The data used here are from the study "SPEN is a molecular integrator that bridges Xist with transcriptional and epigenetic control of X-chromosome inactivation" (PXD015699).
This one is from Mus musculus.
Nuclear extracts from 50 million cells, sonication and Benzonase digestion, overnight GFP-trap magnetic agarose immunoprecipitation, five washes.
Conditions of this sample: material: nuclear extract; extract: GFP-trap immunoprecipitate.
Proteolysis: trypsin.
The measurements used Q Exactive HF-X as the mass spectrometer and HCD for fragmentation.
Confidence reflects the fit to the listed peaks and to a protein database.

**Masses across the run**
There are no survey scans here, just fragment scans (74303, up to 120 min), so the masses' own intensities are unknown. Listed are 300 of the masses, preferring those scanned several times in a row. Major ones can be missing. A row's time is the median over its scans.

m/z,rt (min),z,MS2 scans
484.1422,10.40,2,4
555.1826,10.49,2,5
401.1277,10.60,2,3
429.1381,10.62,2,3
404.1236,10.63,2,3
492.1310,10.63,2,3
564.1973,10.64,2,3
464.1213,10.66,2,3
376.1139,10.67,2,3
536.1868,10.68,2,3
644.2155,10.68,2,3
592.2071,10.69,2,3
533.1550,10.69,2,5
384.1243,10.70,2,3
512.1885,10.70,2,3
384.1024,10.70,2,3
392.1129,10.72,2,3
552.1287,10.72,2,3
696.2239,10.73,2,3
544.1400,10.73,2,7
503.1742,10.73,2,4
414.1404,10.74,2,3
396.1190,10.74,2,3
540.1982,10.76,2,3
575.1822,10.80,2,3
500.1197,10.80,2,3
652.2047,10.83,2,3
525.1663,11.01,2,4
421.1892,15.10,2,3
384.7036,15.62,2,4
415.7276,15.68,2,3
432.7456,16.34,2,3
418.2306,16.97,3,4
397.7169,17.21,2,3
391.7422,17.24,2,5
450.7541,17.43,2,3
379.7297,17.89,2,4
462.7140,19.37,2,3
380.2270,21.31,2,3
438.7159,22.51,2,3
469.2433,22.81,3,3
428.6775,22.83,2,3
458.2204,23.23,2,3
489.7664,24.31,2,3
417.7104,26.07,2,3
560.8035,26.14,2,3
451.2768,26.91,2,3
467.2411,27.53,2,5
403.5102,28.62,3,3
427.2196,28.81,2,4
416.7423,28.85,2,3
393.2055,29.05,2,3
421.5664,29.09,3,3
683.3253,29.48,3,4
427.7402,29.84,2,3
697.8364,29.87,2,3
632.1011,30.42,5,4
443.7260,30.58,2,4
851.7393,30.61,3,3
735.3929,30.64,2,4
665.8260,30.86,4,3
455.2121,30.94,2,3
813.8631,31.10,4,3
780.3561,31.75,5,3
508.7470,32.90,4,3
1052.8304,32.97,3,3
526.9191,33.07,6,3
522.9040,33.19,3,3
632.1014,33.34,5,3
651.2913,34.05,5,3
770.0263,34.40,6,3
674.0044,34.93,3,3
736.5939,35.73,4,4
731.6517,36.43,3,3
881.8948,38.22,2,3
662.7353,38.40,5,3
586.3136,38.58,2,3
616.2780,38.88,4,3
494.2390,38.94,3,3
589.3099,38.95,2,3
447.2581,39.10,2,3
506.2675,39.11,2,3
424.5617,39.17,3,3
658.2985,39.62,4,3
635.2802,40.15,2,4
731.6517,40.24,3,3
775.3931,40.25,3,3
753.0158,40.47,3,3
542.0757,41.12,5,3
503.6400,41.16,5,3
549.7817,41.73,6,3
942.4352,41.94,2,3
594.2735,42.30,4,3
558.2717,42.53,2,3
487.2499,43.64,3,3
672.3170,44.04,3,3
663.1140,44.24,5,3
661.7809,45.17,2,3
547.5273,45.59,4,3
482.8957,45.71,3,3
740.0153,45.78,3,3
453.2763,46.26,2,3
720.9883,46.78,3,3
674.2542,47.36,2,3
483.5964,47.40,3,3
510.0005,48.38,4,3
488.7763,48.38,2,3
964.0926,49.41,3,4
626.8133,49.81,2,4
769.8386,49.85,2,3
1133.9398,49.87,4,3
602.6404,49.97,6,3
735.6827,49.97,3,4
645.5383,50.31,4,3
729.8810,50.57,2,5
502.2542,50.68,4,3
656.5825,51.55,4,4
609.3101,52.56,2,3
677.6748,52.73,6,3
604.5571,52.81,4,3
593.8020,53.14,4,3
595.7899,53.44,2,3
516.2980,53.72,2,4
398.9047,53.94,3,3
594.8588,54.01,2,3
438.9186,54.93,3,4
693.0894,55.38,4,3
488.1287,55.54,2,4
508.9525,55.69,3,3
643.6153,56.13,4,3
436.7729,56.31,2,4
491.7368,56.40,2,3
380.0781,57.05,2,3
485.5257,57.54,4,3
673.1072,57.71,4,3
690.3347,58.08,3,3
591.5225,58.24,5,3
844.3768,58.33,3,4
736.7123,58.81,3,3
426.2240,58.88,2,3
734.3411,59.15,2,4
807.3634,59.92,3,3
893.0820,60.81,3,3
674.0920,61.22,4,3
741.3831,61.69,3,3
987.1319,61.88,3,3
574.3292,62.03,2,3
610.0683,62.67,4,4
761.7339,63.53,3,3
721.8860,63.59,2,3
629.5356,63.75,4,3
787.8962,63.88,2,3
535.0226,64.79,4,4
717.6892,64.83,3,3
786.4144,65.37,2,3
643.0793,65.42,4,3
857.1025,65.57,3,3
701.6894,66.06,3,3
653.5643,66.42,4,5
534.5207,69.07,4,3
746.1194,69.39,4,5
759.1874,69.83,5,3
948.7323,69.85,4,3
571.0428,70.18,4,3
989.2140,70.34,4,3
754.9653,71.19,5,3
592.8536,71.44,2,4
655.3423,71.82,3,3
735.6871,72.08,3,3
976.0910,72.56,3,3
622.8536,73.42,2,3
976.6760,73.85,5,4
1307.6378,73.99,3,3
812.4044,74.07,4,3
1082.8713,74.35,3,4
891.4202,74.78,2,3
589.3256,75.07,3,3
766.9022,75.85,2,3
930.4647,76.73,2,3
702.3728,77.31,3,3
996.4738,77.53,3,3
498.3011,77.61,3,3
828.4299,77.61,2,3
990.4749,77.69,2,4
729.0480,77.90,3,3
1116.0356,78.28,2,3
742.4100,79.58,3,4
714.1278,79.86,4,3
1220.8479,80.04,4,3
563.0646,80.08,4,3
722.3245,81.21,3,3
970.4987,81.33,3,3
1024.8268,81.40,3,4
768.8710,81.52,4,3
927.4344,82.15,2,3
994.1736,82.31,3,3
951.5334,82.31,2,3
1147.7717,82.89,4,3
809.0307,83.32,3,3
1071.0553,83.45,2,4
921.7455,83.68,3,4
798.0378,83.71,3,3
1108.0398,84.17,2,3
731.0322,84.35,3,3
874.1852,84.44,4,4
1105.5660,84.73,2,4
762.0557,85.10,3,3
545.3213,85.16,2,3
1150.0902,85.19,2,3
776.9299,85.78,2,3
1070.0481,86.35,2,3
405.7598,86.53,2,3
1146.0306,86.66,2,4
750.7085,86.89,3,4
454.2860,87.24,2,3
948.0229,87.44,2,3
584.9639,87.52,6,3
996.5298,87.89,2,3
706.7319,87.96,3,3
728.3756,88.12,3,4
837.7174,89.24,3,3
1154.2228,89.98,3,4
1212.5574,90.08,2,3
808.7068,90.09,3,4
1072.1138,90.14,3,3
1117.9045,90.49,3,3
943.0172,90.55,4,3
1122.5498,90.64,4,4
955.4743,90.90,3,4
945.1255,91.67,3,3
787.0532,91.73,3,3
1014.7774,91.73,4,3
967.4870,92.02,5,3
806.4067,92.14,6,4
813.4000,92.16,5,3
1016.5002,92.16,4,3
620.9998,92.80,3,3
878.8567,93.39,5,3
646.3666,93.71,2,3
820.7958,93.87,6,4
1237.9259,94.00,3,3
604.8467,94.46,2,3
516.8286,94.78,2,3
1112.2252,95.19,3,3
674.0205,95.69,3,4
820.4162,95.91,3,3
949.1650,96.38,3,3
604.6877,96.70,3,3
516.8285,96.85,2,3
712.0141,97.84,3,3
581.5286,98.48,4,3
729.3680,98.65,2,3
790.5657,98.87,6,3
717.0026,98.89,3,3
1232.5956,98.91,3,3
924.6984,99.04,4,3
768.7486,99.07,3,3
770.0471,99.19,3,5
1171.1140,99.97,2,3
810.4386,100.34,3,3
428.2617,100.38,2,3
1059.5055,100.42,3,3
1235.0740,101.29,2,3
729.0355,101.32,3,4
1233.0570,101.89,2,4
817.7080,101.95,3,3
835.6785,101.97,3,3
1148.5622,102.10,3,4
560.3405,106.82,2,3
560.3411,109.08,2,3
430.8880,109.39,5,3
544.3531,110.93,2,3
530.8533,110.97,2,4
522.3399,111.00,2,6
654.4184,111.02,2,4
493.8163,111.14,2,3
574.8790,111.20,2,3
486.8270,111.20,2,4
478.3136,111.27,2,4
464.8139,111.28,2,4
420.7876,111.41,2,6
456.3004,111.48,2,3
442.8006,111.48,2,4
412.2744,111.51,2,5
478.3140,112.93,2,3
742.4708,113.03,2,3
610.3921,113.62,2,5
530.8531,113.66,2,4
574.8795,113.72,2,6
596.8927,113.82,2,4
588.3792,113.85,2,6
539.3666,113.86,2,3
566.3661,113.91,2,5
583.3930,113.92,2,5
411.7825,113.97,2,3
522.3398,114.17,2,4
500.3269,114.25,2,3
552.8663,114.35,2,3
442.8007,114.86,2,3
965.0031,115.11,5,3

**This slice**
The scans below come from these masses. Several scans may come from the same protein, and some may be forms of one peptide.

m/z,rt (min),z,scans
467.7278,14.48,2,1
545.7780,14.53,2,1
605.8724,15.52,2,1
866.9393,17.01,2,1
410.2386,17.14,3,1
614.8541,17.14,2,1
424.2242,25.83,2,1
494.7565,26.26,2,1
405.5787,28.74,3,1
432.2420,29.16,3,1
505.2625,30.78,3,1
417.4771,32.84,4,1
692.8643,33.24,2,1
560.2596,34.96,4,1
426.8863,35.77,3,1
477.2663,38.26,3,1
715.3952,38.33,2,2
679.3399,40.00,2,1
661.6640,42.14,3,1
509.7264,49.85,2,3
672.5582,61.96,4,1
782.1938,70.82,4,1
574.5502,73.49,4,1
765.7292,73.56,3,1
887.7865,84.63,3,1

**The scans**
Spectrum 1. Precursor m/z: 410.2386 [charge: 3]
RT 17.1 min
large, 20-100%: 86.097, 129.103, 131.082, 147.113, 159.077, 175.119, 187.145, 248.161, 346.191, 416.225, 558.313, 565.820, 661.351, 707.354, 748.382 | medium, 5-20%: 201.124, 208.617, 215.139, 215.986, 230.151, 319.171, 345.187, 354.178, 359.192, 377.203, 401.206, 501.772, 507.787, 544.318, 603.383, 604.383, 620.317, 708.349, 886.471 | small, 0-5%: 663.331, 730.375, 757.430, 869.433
Hits: {"LTKENVKPSGR": 0.99}
From: THO complex subunit 2 (Thoc2, B1AZI6)
Peak identities: y1 +R = 175.119; y3 +SG = 319.171; y4 +P = 416.225; y4 2+ = 208.617; y5 +K = 544.318; y7 +NV = 757.430; y8 +E = 886.471; y9 2+ +K = 507.787; y10 2+ +T = 558.313; b2 +LT = 215.139; y8-NH3 = 869.433; a2 = 187.145; internal TKE = 359.192; imm L/I = 86.097

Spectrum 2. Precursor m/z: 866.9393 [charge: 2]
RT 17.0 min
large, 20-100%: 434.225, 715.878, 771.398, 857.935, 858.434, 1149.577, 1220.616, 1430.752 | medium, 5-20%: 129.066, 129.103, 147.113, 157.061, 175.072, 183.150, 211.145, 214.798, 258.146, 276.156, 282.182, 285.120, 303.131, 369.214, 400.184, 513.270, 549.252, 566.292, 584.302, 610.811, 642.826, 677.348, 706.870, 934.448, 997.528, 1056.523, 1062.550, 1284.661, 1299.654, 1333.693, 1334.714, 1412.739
Hits: {"SSQPLASKQEKDGTEK": 0.99}
From: High mobility group protein HMG-I/HMG-Y (Hmga1, P17095)
Peak identities: y1 +K = 147.113; y2 +E = 276.156; y4 +GT = 434.225; y5 +D = 549.252; y6 +K = 677.348; y8 +QE = 934.448; y9 +K = 1062.550; y10 +S = 1149.577; y11 +A = 1220.616; y11 2+ = 610.811; y12 +L = 1333.693; y13 +P = 1430.752; y13 2+ = 715.878; b2 +SS = 175.072; b3 +Q = 303.131; b4 +P = 400.184; b5 +L = 513.270; b6 +A = 584.302; b12 = 1299.654; y1-H2O = 129.103; y2-H2O = 258.146; y13-H2O = 1412.739; y13-H2O 2+ = 706.870; y14-NH3 2+ = 771.398; b2-H2O = 157.061; b3-H2O = 285.120; b6-H2O = 566.292; parent-H2O 2+ = 857.935; parent-NH3 2+ = 858.434; internal PL-CO = 183.150; internal PL = 211.145; internal PLA = 282.182; internal PLAS = 369.214

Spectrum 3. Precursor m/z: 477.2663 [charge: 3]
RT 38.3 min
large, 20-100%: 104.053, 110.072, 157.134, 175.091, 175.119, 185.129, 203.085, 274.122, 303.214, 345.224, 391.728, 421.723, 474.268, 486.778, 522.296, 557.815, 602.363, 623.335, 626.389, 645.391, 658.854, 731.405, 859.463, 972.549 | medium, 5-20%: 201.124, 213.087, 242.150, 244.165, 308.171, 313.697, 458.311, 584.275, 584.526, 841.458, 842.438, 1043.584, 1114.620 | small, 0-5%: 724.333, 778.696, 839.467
Hits: {"LAMAALQEKEAVR": 0.99}
From: TRIO and F-actin-binding protein (Triobp, Q99KW3)
Peak identities: y1 +R = 175.119; y3 +AV = 345.224; y4 +E = 474.268; y5 +K = 602.363; y6 +E = 731.405; y7 +Q = 859.463; y8 +L = 972.549; y8 2+ = 486.778; y9 +A = 1043.584; y9 2+ = 522.296; y10 +A = 1114.620; y10 2+ = 557.815; y11 2+ +M = 623.335; y12 2+ +A = 658.854; b2 +LA = 185.129; y7-H2O = 841.458; y7-NH3 = 842.438; y7-NH3 2+ = 421.723; a2 = 157.134; internal AM-CO = 175.091; internal AM = 203.085; internal LQ = 242.150; internal AMA = 274.122; imm M = 104.053

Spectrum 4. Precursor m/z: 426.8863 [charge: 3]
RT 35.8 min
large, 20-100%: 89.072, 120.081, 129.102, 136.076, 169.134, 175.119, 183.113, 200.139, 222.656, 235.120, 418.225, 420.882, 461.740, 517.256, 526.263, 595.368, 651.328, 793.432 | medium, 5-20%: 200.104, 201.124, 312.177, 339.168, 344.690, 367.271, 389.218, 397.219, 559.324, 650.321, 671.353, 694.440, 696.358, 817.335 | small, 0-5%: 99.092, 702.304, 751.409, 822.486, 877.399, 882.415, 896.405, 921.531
Hits: {"QVESFEDLRR": 0.99}
From: THO complex subunit 2 (Thoc2, B1AZI6)
Peak identities: y1 +R = 175.119; y3 2+ +LR = 222.656; y4 +D = 559.324; y5 2+ +E = 344.690; y6 2+ +F = 418.225; y7 2+ +S = 461.740; y8 2+ +E = 526.263; y5-NH3 = 671.353; y8-H2O 2+ = 517.256; b3-H2O = 339.168; b6-H2O = 702.304; b7-H2O = 817.335; a2 = 200.139; parent-H2O 3+ = 420.882; imm F = 120.081

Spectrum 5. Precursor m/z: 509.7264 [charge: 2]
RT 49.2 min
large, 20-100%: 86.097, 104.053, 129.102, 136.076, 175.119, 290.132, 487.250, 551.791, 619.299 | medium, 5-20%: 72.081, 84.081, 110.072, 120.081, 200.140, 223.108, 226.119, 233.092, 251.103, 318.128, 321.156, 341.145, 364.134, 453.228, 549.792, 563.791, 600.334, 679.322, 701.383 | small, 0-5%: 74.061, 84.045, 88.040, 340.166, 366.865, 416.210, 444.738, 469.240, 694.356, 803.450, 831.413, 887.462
Hits: not identified

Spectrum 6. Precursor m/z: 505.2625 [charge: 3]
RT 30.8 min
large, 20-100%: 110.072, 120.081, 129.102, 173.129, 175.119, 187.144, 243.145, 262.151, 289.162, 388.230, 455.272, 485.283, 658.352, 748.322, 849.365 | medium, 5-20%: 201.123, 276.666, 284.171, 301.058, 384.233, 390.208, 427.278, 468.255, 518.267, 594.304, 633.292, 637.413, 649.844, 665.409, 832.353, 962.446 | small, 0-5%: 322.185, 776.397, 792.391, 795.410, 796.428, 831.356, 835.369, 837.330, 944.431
Hits: {"RGLGAPLTDDQQSR": 0.99}
From: TRIO and F-actin-binding protein (Triobp, Q99KW3)
Peak identities: y1 +R = 175.119; y2 +S = 262.151; y3 +Q = 390.208; y4 +Q = 518.267; y5 +D = 633.292; y6 +D = 748.322; y7 +T = 849.365; y8 +L = 962.446; b4 = 384.233; b5 +A = 455.272; b6 2+ +P = 276.666; b7 +L = 665.409; y7-H2O = 831.356; y7-NH3 = 832.353; y8-H2O = 944.431; a5 = 427.278; a7 = 637.413

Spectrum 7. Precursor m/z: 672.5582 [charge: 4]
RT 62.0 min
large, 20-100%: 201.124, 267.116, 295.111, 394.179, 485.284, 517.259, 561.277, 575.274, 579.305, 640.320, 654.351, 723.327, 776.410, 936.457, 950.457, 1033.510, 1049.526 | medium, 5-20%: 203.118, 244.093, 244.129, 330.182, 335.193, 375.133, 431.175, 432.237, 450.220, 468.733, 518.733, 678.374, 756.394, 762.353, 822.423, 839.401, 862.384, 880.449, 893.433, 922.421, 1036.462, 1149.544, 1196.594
Hits: {"VGDWQHAQNIMDQMPPYYAASHK": 0.90}
From: THO complex subunit 2 (Thoc2, B1AZI6)
Peak identities: y7 = 839.401; y8 +P = 936.457; y8 2+ = 468.733; y9 +P = 1033.510; y9 2+ = 517.259; b6 = 723.327; b8 +AQ = 922.421; b9 +N = 1036.462; b9 2+ = 518.733; b10 +I = 1149.544; b10 2+ = 575.274; a3 = 244.129; internal MDQ = 375.133

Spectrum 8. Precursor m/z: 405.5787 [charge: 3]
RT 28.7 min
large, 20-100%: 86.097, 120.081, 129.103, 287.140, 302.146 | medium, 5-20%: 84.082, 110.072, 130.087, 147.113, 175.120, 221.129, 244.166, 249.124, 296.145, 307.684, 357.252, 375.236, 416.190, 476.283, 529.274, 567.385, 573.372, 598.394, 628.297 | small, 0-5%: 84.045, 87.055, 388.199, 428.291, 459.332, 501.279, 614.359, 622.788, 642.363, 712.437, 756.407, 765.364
Hits: {"SGRDLINLAKK": 0.99}
From: rRNA 2'-O-methyltransferase fibrillarin (Fbl, P35550)
Peak identities: y1 +K = 147.113; y4 +LAK = 459.332; y5 +N = 573.372; b4 = 416.190; b5 +L = 529.274; b6 +I = 642.363; b7 +N = 756.407; y1-H2O = 129.103; y1-NH3 = 130.087; a5 = 501.279; imm K-NH3 = 84.082; imm L/I = 86.097; imm N = 87.055

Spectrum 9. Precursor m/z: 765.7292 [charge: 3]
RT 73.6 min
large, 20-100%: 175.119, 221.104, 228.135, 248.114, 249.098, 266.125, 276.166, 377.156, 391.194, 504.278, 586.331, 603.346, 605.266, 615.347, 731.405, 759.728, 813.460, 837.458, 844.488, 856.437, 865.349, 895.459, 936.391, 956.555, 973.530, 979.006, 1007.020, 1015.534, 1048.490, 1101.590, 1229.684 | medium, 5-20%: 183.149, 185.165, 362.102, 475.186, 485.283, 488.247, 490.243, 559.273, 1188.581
Hits: {"QHQLDMEALKQELQVLSER": 0.99}
From: TRIO and F-actin-binding protein (Triobp, Q99KW3)
Peak identities: y1 +R = 175.119; y3 +SE = 391.194; y4 +L = 504.278; y5 +V = 603.346; y6 +Q = 731.405; y7 +L = 844.488; y8 +E = 973.530; y9 +Q = 1101.590; y10 +K = 1229.684; y10 2+ = 615.347; y17 2+ = 1015.534; b2 +QH = 266.125; y17-NH3 2+ = 1007.020; b2-H2O = 248.114; b2-NH3 = 249.098; b3-NH3 = 377.156; b4-NH3 = 490.243; b5-NH3 = 605.266; b7-NH3 = 865.349; b8-NH3 = 936.391; b9-H2O = 1048.490; parent-H2O 3+ = 759.728; internal QV = 228.135

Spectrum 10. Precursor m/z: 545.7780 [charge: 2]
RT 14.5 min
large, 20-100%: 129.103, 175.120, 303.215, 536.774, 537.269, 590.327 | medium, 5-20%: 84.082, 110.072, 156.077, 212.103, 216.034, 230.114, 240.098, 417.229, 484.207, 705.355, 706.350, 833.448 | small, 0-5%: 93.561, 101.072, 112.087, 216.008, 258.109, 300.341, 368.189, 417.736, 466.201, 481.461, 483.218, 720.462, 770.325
Hits: {"QEKDGTEKR": 0.99}
From: High mobility group protein HMG-I/HMG-Y (Hmga1, P17095)
Peak identities: y1 +R = 175.120; y2 +K = 303.215; y5 +GTE = 590.327; y6 +D = 705.355; y7 +K = 833.448; y7 2+ = 417.229; b2 +QE = 258.109; b2-H2O = 240.098; b3-H2O = 368.189; b4-H2O = 483.218; b4-NH3 = 484.207; a1 = 101.072; a2 = 230.114; parent-H2O 2+ = 536.774; parent-NH3 2+ = 537.269; imm K-NH3 = 84.082; imm R-NH3 = 112.087

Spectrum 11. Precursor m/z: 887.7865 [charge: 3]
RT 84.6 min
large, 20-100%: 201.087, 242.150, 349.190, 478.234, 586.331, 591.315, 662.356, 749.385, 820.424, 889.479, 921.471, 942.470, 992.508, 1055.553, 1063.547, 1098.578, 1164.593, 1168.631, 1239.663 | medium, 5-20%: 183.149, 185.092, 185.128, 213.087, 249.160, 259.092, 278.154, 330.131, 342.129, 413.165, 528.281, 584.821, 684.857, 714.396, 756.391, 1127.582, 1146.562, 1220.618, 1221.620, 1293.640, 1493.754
Hits: {"LQQEKEWLLAEETAATASAIEAMK": 0.99}
From: TRIO and F-actin-binding protein (Triobp, Q99KW3)
Peak identities: y2 +MK = 278.154; y3 +A = 349.190; y4 +E = 478.234; y5 +I = 591.315; y6 +A = 662.356; y7 +S = 749.385; y8 +A = 820.424; y9 +T = 921.471; y10 +A = 992.508; y11 +A = 1063.547; y12 +T = 1164.593; y13 +E = 1293.640; y21 2+ = 1146.562; b2 +LQ = 242.150; b6 = 756.391; b7 +W = 942.470; b8 +L = 1055.553; b8 2+ = 528.281; b9 +L = 1168.631; b9 2+ = 584.821; b10 +A = 1239.663; b11 2+ +E = 684.857; internal LA = 185.128; internal AE = 201.087; internal EE = 259.092; internal AEE = 330.131

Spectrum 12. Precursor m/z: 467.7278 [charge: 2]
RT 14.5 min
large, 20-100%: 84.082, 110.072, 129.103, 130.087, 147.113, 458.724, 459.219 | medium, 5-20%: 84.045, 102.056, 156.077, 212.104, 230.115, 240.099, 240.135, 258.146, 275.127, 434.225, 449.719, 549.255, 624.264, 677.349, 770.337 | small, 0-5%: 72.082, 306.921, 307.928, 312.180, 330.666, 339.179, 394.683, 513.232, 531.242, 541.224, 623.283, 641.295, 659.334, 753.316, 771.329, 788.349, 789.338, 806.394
Relative to scan 10, the neutral mass is about 156.10 Da lighter. Moved by the same mass, divided by the ion's charge: that scan's y2 to 147.113 (y1 here), y5 to 434.225 (y4 here), y6 to 549.255 (y5 here), y7 to 677.349 (y6 here), y7 2+ to 339.179 (y6 2+ here).
Hits: {"QEKDGTEK": 0.95}
From: High mobility group protein HMG-I/HMG-Y (Hmga1, P17095)
Peak identities: y1 +K = 147.113; y4 +GTE = 434.225; y5 +D = 549.255; y6 +K = 677.349; y6 2+ = 339.179; y7 +E = 806.394; b7 = 788.349; y1-H2O = 129.103; y1-NH3 = 130.087; y2-H2O = 258.146; y5-H2O = 531.242; y6-H2O = 659.334; y6-NH3 2+ = 330.666; b2-H2O = 240.099; b5-NH3 = 541.224; b6-H2O = 641.295; b7-H2O = 770.337; a2 = 230.115; parent-H2O 2+ = 458.724; parent-NH3 2+ = 459.219; imm E-H2O = 84.045; imm K-NH3 = 84.082; imm E = 102.056

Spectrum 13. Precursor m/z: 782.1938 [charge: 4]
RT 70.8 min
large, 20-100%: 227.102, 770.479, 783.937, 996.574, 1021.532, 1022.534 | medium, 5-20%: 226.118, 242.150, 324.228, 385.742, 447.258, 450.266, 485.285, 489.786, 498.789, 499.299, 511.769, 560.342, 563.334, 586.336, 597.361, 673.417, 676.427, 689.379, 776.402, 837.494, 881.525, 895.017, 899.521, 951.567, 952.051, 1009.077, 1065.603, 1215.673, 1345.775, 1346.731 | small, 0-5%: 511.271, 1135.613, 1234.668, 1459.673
Hits: {"IAIQHLDKISDKVLVDINNPEPLIQTAK": 0.90}
From: T-complex protein 1 subunit epsilon (Cct5, P80316)
Peak identities: y4 = 447.258; y5 +I = 560.342; y6 +L = 673.417; y7 +P = 770.479; y7 2+ = 385.742; y8 +E = 899.521; y8 2+ = 450.266; y9 +P = 996.574; y9 2+ = 498.789; b5 = 563.334; b6 +L = 676.427; b11 = 1234.668; b15 2+ = 837.494; b16 2+ +D = 895.017; b17 2+ +I = 951.567; b19 2+ +NN = 1065.603; y8-H2O = 881.525; y9-H2O 2+ = 489.786; internal PE = 227.102; internal IQ = 242.150; internal PLI = 324.228

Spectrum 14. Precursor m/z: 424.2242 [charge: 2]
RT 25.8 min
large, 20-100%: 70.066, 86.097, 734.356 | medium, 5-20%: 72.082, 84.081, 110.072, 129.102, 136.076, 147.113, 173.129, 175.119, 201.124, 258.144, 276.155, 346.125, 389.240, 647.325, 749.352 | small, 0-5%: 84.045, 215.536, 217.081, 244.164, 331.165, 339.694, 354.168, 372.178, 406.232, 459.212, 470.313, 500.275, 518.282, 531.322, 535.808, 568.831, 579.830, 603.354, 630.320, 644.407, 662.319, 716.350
Hits: {"LSEEIEK": 0.99}
From: TRIO and F-actin-binding protein (Triobp, Q99KW3)
Peak identities: y1 +K = 147.113; y2 +E = 276.155; y3 +I = 389.240; y4 +E = 518.282; y5 +E = 647.325; y6 +S = 734.356; b2 +LS = 201.124; b4 +EE = 459.212; y1-H2O = 129.102; y2-H2O = 258.144; y4-H2O = 500.275; y6-H2O = 716.350; a2 = 173.129; internal SE = 217.081; internal SEE = 346.125; internal EEI-H2O = 354.168; internal EEI = 372.178; imm E-H2O = 84.045; imm K-NH3 = 84.081; imm L/I = 86.097

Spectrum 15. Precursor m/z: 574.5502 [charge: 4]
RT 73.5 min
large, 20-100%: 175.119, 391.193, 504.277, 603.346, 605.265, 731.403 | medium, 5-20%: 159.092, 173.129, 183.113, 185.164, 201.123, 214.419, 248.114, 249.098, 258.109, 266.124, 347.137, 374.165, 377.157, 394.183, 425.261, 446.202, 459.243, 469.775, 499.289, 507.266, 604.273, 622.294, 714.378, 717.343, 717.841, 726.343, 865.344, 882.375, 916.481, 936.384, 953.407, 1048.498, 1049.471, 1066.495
The same neutral mass as scan 9, at another charge and at about the same time. The peaks in common include scan 9's b2, y1, y3, y4, y5 and y6.
Hits: {"QHQLDMEALKQELQVLSER": 0.99}
From: TRIO and F-actin-binding protein (Triobp, Q99KW3)
Peak identities: y1 +R = 175.119; y3 +SE = 391.193; y4 +L = 504.277; y5 +V = 603.346; y6 +Q = 731.403; b2 +QH = 266.124; b3 +Q = 394.183; b4 +L = 507.266; b5 +D = 622.294; b7 +ME = 882.375; b8 +A = 953.407; b9 +L = 1066.495; b12 2+ +KQE = 726.343; y3-NH3 = 374.165; y6-NH3 = 714.378; b2-H2O = 248.114; b2-NH3 = 249.098; b3-NH3 = 377.157; b5-NH3 = 605.265; b7-NH3 = 865.344; b8-NH3 = 936.384; b9-NH3 = 1049.471; b12-H2O 2+ = 717.343; b12-NH3 2+ = 717.841; internal LS-CO = 173.129; internal LS-H2O = 183.113; internal LS = 201.123; internal QE = 258.109; internal LKQE = 499.289

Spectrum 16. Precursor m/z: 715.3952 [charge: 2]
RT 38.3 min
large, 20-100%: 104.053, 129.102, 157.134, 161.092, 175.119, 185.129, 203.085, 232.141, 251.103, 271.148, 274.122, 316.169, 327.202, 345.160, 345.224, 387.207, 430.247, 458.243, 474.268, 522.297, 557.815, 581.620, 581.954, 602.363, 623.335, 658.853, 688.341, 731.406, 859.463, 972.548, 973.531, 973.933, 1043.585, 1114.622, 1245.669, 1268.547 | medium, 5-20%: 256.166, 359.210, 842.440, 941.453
Same neutral mass as scan 3, in a different charge state and at about the same time. Recurring here: that scan's y7, y8, y9, y9 2+, y10, y10 2+, y11 2+ and y12 2+.
Hits: {"LAMAALQEKEAVR": 0.99}
From: TRIO and F-actin-binding protein (Triobp, Q99KW3)
Peak identities: y1 +R = 175.119; y3 +AV = 345.224; y4 +E = 474.268; y5 +K = 602.363; y6 +E = 731.406; y7 +Q = 859.463; y8 +L = 972.548; y9 +A = 1043.585; y9 2+ = 522.297; y10 +A = 1114.622; y10 2+ = 557.815; y11 +M = 1245.669; y11 2+ = 623.335; y12 2+ +A = 658.853; b2 +LA = 185.129; b3 +M = 316.169; b4 +A = 387.207; b5 +A = 458.243; y7-NH3 = 842.440; a2 = 157.134; a4 = 359.210; a5 = 430.247; internal AM = 203.085; internal AAL = 256.166; internal AMA = 274.122; internal AMAA = 345.160; imm M = 104.053

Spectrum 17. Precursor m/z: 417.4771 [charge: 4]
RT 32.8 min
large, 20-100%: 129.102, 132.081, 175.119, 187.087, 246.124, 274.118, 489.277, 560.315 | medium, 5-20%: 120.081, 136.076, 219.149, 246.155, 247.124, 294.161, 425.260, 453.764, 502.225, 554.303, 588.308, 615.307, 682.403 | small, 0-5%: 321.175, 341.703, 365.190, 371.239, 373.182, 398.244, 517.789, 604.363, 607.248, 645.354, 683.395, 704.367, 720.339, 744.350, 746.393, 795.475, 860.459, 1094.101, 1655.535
Hits: {"SEREIEQLKEHLR": 0.99}
From: TRIO and F-actin-binding protein (Triobp, Q99KW3)
Peak identities: y1 +R = 175.119; y3 +HL = 425.260; y4 +E = 554.303; y5 +K = 682.403; y5 2+ = 341.703; y6 +L = 795.475; y6 2+ = 398.244; b3 +SER = 373.182; b4 +E = 502.225; b5 +I = 615.307; b6 +E = 744.350; y7-NH3 2+ = 453.764; y8-H2O 2+ = 517.789

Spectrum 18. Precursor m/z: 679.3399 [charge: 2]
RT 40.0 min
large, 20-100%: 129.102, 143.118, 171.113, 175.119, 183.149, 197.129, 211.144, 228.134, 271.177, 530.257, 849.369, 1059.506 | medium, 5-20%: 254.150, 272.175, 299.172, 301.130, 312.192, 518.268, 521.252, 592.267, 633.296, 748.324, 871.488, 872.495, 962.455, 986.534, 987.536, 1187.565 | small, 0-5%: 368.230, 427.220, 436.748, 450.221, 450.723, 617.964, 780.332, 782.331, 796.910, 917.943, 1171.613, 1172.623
Against scan 6, this peptide measures about 156.10 Da lighter. Shared peaks include that scan's y1, y4, y5, y6, y7 and y8. Moved by the same mass: scan 6's b4 to 228.134 (b3 here), b5 to 299.172 (b4 here).
Hits: {"GLGAPLTDDQQSR": 0.99}
From: TRIO and F-actin-binding protein (Triobp, Q99KW3)
Peak identities: y1 +R = 175.119; y4 +QQS = 518.268; y5 +D = 633.296; y6 +D = 748.324; y7 +T = 849.369; y8 +L = 962.455; y9 +P = 1059.506; y9 2+ = 530.257; y11 +GA = 1187.565; b2 +GL = 171.113; b3 +G = 228.134; b4 +A = 299.172; y9-H2O 2+ = 521.252; a2 = 143.118; a4 = 271.177; internal PL-CO = 183.149; internal PL = 211.144; internal PLT = 312.192; internal PLTD = 427.220

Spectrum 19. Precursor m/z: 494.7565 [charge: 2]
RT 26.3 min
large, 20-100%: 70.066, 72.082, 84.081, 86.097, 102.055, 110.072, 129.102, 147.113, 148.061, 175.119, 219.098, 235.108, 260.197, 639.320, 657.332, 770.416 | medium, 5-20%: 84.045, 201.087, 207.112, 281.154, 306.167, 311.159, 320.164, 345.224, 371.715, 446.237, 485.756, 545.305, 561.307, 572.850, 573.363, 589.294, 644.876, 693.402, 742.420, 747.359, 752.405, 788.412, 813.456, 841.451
Hits: {"EAVRNSLAE": 0.99}
From: TRIO and F-actin-binding protein (Triobp, Q99KW3)
Peak identities: y1 +E = 148.061; y2 +A = 219.098; b2 +EA = 201.087; b6 = 657.332; b7 +L = 770.416; b8 +A = 841.451; b6-H2O = 639.320; b6-H2O 2+ = 320.164; b7-H2O = 752.405; a1 = 102.055; a7 = 742.420; a8 = 813.456; parent-H2O 2+ = 485.756; imm V = 72.082; imm E-H2O = 84.045; imm L/I = 86.097

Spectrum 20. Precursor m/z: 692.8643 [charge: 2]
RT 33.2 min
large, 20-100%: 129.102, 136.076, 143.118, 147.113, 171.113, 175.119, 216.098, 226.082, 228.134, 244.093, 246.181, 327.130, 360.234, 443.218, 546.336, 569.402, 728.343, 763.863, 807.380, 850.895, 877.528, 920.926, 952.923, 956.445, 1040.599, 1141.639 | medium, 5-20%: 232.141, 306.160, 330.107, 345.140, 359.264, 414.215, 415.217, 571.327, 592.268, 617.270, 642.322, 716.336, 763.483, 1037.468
Hits: {"NETYNGHPLLVK": 0.99}
From: THO complex subunit 2 (Thoc2, B1AZI6)
Peak identities: y1 +K = 147.113; y2 +V = 246.181; y3 +L = 359.264; y5 +PL = 569.402; y7 +GH = 763.483; y8 +N = 877.528; y9 +Y = 1040.599; y10 +T = 1141.639; y10 2+ = 571.327; b2 +NE = 244.093; b3 +T = 345.140; y1-H2O = 129.102; b2-H2O = 226.082; b3-H2O = 327.130; a2 = 216.098; imm Y = 136.076

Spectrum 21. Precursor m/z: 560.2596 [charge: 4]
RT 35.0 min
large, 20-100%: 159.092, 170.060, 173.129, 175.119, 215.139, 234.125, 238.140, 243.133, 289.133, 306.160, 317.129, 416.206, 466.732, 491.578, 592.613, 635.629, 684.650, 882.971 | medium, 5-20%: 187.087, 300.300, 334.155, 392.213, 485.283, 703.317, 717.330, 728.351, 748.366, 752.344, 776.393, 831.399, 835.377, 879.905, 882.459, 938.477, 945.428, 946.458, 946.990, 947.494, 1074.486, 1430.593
Hits: {"WFESTDGRTPETPSGDGSRR": 0.90}
From: TRIO and F-actin-binding protein (Triobp, Q99KW3)
Peak identities: y1 +R = 175.119; y4 2+ +GSR = 238.140; y8 = 831.399; y8 2+ = 416.206; y9 2+ +T = 466.732; y14 3+ = 491.578; y17 3+ +STD = 592.613; y18 3+ +E = 635.629; y19 3+ +F = 684.650; b2 +WF = 334.155; y7-NH3 = 717.330; y14-NH3 2+ = 728.351; y17-NH3 2+ = 879.905; a2 = 306.160; imm W = 159.092

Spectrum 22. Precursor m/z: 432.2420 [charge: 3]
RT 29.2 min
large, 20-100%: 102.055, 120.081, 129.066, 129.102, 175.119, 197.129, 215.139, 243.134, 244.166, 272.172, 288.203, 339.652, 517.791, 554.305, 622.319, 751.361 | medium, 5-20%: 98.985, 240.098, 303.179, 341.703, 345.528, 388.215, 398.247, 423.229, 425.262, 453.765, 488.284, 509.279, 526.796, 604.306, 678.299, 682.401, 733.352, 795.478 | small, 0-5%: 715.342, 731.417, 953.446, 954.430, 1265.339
Compared with scan 17, the neutral mass is about 372.18 Da lighter. The peaks in common include scan 17's y1, y3, y4, y5, y5 2+, y6 and y6 2+. Moved by the same mass: that scan's b5 to 243.134 (b2 here).
Hits: {"EIEQLKEHLR": 0.99}
From: TRIO and F-actin-binding protein (Triobp, Q99KW3)
Peak identities: y1 +R = 175.119; y2 +L = 288.203; y3 +H = 425.262; y4 +E = 554.305; y5 +K = 682.401; y5 2+ = 341.703; y6 +L = 795.478; y6 2+ = 398.247; y8 2+ +EQ = 526.796; b2 +EI = 243.134; y7-NH3 2+ = 453.765; y8-H2O 2+ = 517.791; a1 = 102.055; a2 = 215.139

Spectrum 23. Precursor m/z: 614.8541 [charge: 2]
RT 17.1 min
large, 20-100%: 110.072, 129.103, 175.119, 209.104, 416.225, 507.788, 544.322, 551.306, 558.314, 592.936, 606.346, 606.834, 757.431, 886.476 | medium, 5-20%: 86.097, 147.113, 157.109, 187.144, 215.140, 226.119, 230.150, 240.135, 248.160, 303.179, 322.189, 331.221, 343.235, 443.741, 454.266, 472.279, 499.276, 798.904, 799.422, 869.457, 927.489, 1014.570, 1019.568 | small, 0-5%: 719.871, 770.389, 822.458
Same neutral mass as scan 1, in a different charge state and at about the same time. The peaks in common include scan 1's b2, y1, y4, y5, y7, y8, y9 2+ and y10 2+.
Hits: {"LTKENVKPSGR": 0.99}
From: THO complex subunit 2 (Thoc2, B1AZI6)
Peak identities: y1 +R = 175.119; y4 +PSG = 416.225; y5 +K = 544.322; y7 +NV = 757.431; y8 +E = 886.476; y8 2+ = 443.741; y9 +K = 1014.570; y9 2+ = 507.788; y10 2+ +T = 558.314; b2 +LT = 215.140; b3 +K = 343.235; b4 +E = 472.279; y1-H2O = 157.109; y8-NH3 = 869.457; y9-NH3 2+ = 499.276; b4-H2O = 454.266; a2 = 187.144; parent-NH3 2+ = 606.346; internal TK = 230.150; imm L/I = 86.097

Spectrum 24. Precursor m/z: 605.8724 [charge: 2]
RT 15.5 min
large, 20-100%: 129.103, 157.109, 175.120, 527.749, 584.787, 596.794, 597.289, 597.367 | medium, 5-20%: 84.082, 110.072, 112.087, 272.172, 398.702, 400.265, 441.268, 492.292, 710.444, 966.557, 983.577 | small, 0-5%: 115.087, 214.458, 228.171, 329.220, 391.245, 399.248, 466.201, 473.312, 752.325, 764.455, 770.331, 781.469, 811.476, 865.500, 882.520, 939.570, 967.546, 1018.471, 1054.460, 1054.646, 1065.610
Hits: {"KVTTAPGRKPR": 0.99}
From: High mobility group protein HMG-I/HMG-Y (Hmga1, P17095)
Peak identities: y1 +R = 175.120; y2 +P = 272.172; y3 +K = 400.265; y6 +PGR = 710.444; y7 +A = 781.469; y7 2+ = 391.245; y8 +T = 882.520; y9 +T = 983.577; y9 2+ = 492.292; b2 +KV = 228.171; b3 +T = 329.220; b8 = 811.476; b9 +K = 939.570; y1-H2O = 157.109; y7-NH3 = 764.455; y8-NH3 = 865.500; y9-NH3 = 966.557; y10-NH3 = 1065.610; parent-NH3 2+ = 597.367; imm K-NH3 = 84.082; imm R-NH3 = 112.087

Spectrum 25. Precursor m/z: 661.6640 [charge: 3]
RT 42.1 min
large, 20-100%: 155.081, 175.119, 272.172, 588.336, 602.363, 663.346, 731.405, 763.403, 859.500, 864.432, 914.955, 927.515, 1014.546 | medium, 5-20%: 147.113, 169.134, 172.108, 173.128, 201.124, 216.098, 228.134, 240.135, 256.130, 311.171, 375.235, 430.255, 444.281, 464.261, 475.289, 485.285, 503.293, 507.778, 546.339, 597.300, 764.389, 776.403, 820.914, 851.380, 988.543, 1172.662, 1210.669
Hits: {"GPTSDSHEALEKEVQSLR": 0.99}
From: TRIO and F-actin-binding protein (Triobp, Q99KW3)
Peak identities: y1 +R = 175.119; y3 +SL = 375.235; y4 +Q = 503.293; y5 +V = 602.363; y6 +E = 731.405; y7 +K = 859.500; y7 2+ = 430.255; y8 +E = 988.543; y10 +AL = 1172.662; y13 2+ +SHE = 763.403; y14 2+ +D = 820.914; y15 2+ +S = 864.432; y16 2+ +T = 914.955; b2 +GP = 155.081; b3 +T = 256.130; y4-H2O = 485.285; a3 = 228.134; internal SL-CO = 173.128; internal SL = 201.124; internal QS = 216.098

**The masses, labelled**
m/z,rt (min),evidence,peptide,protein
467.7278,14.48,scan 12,QEKDGTEK,Hmga1
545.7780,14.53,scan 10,QEKDGTEKR,Hmga1
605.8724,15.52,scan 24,KVTTAPGRKPR,Hmga1
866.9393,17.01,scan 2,SSQPLASKQEKDGTEK,Hmga1
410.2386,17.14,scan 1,LTKENVKPSGR,Thoc2
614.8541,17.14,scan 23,LTKENVKPSGR,Thoc2
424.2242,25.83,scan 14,LSEEIEK,Triobp
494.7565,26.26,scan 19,EAVRNSLAE,Triobp
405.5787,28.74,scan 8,SGRDLINLAKK,Fbl
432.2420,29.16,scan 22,EIEQLKEHLR,Triobp
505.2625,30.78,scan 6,RGLGAPLTDDQQSR,Triobp
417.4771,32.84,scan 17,SEREIEQLKEHLR,Triobp
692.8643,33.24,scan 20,NETYNGHPLLVK,Thoc2
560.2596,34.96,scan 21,WFESTDGRTPETPSGDGSRR,Triobp
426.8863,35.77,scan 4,QVESFEDLRR,Thoc2
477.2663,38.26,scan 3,LAMAALQEKEAVR,Triobp
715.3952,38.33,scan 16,LAMAALQEKEAVR,Triobp
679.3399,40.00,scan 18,GLGAPLTDDQQSR,Triobp
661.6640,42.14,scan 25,GPTSDSHEALEKEVQSLR,Triobp
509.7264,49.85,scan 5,unassigned,-
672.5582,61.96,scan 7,VGDWQHAQNIMDQMPPYYAASHK,Thoc2
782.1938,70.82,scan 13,IAIQHLDKISDKVLVDINNPEPLIQTAK,Cct5
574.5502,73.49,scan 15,QHQLDMEALKQELQVLSER,Triobp
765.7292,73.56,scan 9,QHQLDMEALKQELQVLSER,Triobp
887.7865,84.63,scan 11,LQQEKEWLLAEETAATASAIEAMK,Triobp

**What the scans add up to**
- Scans 1, 4, 7, 20 and 23: 4 peptides of THO complex subunit 2 (Thoc2, B1AZI6). These scans cover residues 355-377, 420-429, 529-540 and 556-566 of its 1594 residues.
- Scans 2, 10, 12 and 24: 4 peptides of High mobility group protein HMG-I/HMG-Y (Hmga1, P17095). These scans cover residues 8-24 and 74-84 of its 107 residues.
- Scans 3, 6, 9, 11, 14, 15, 16, 17, 18, 19, 21, 22 and 25: 11 peptides of TRIO and F-actin-binding protein (Triobp, Q99KW3). These scans cover residues 1639-1678, 1709-1726, 1790-1813, 1840-1858 and 1984-2014 of its 2014 residues.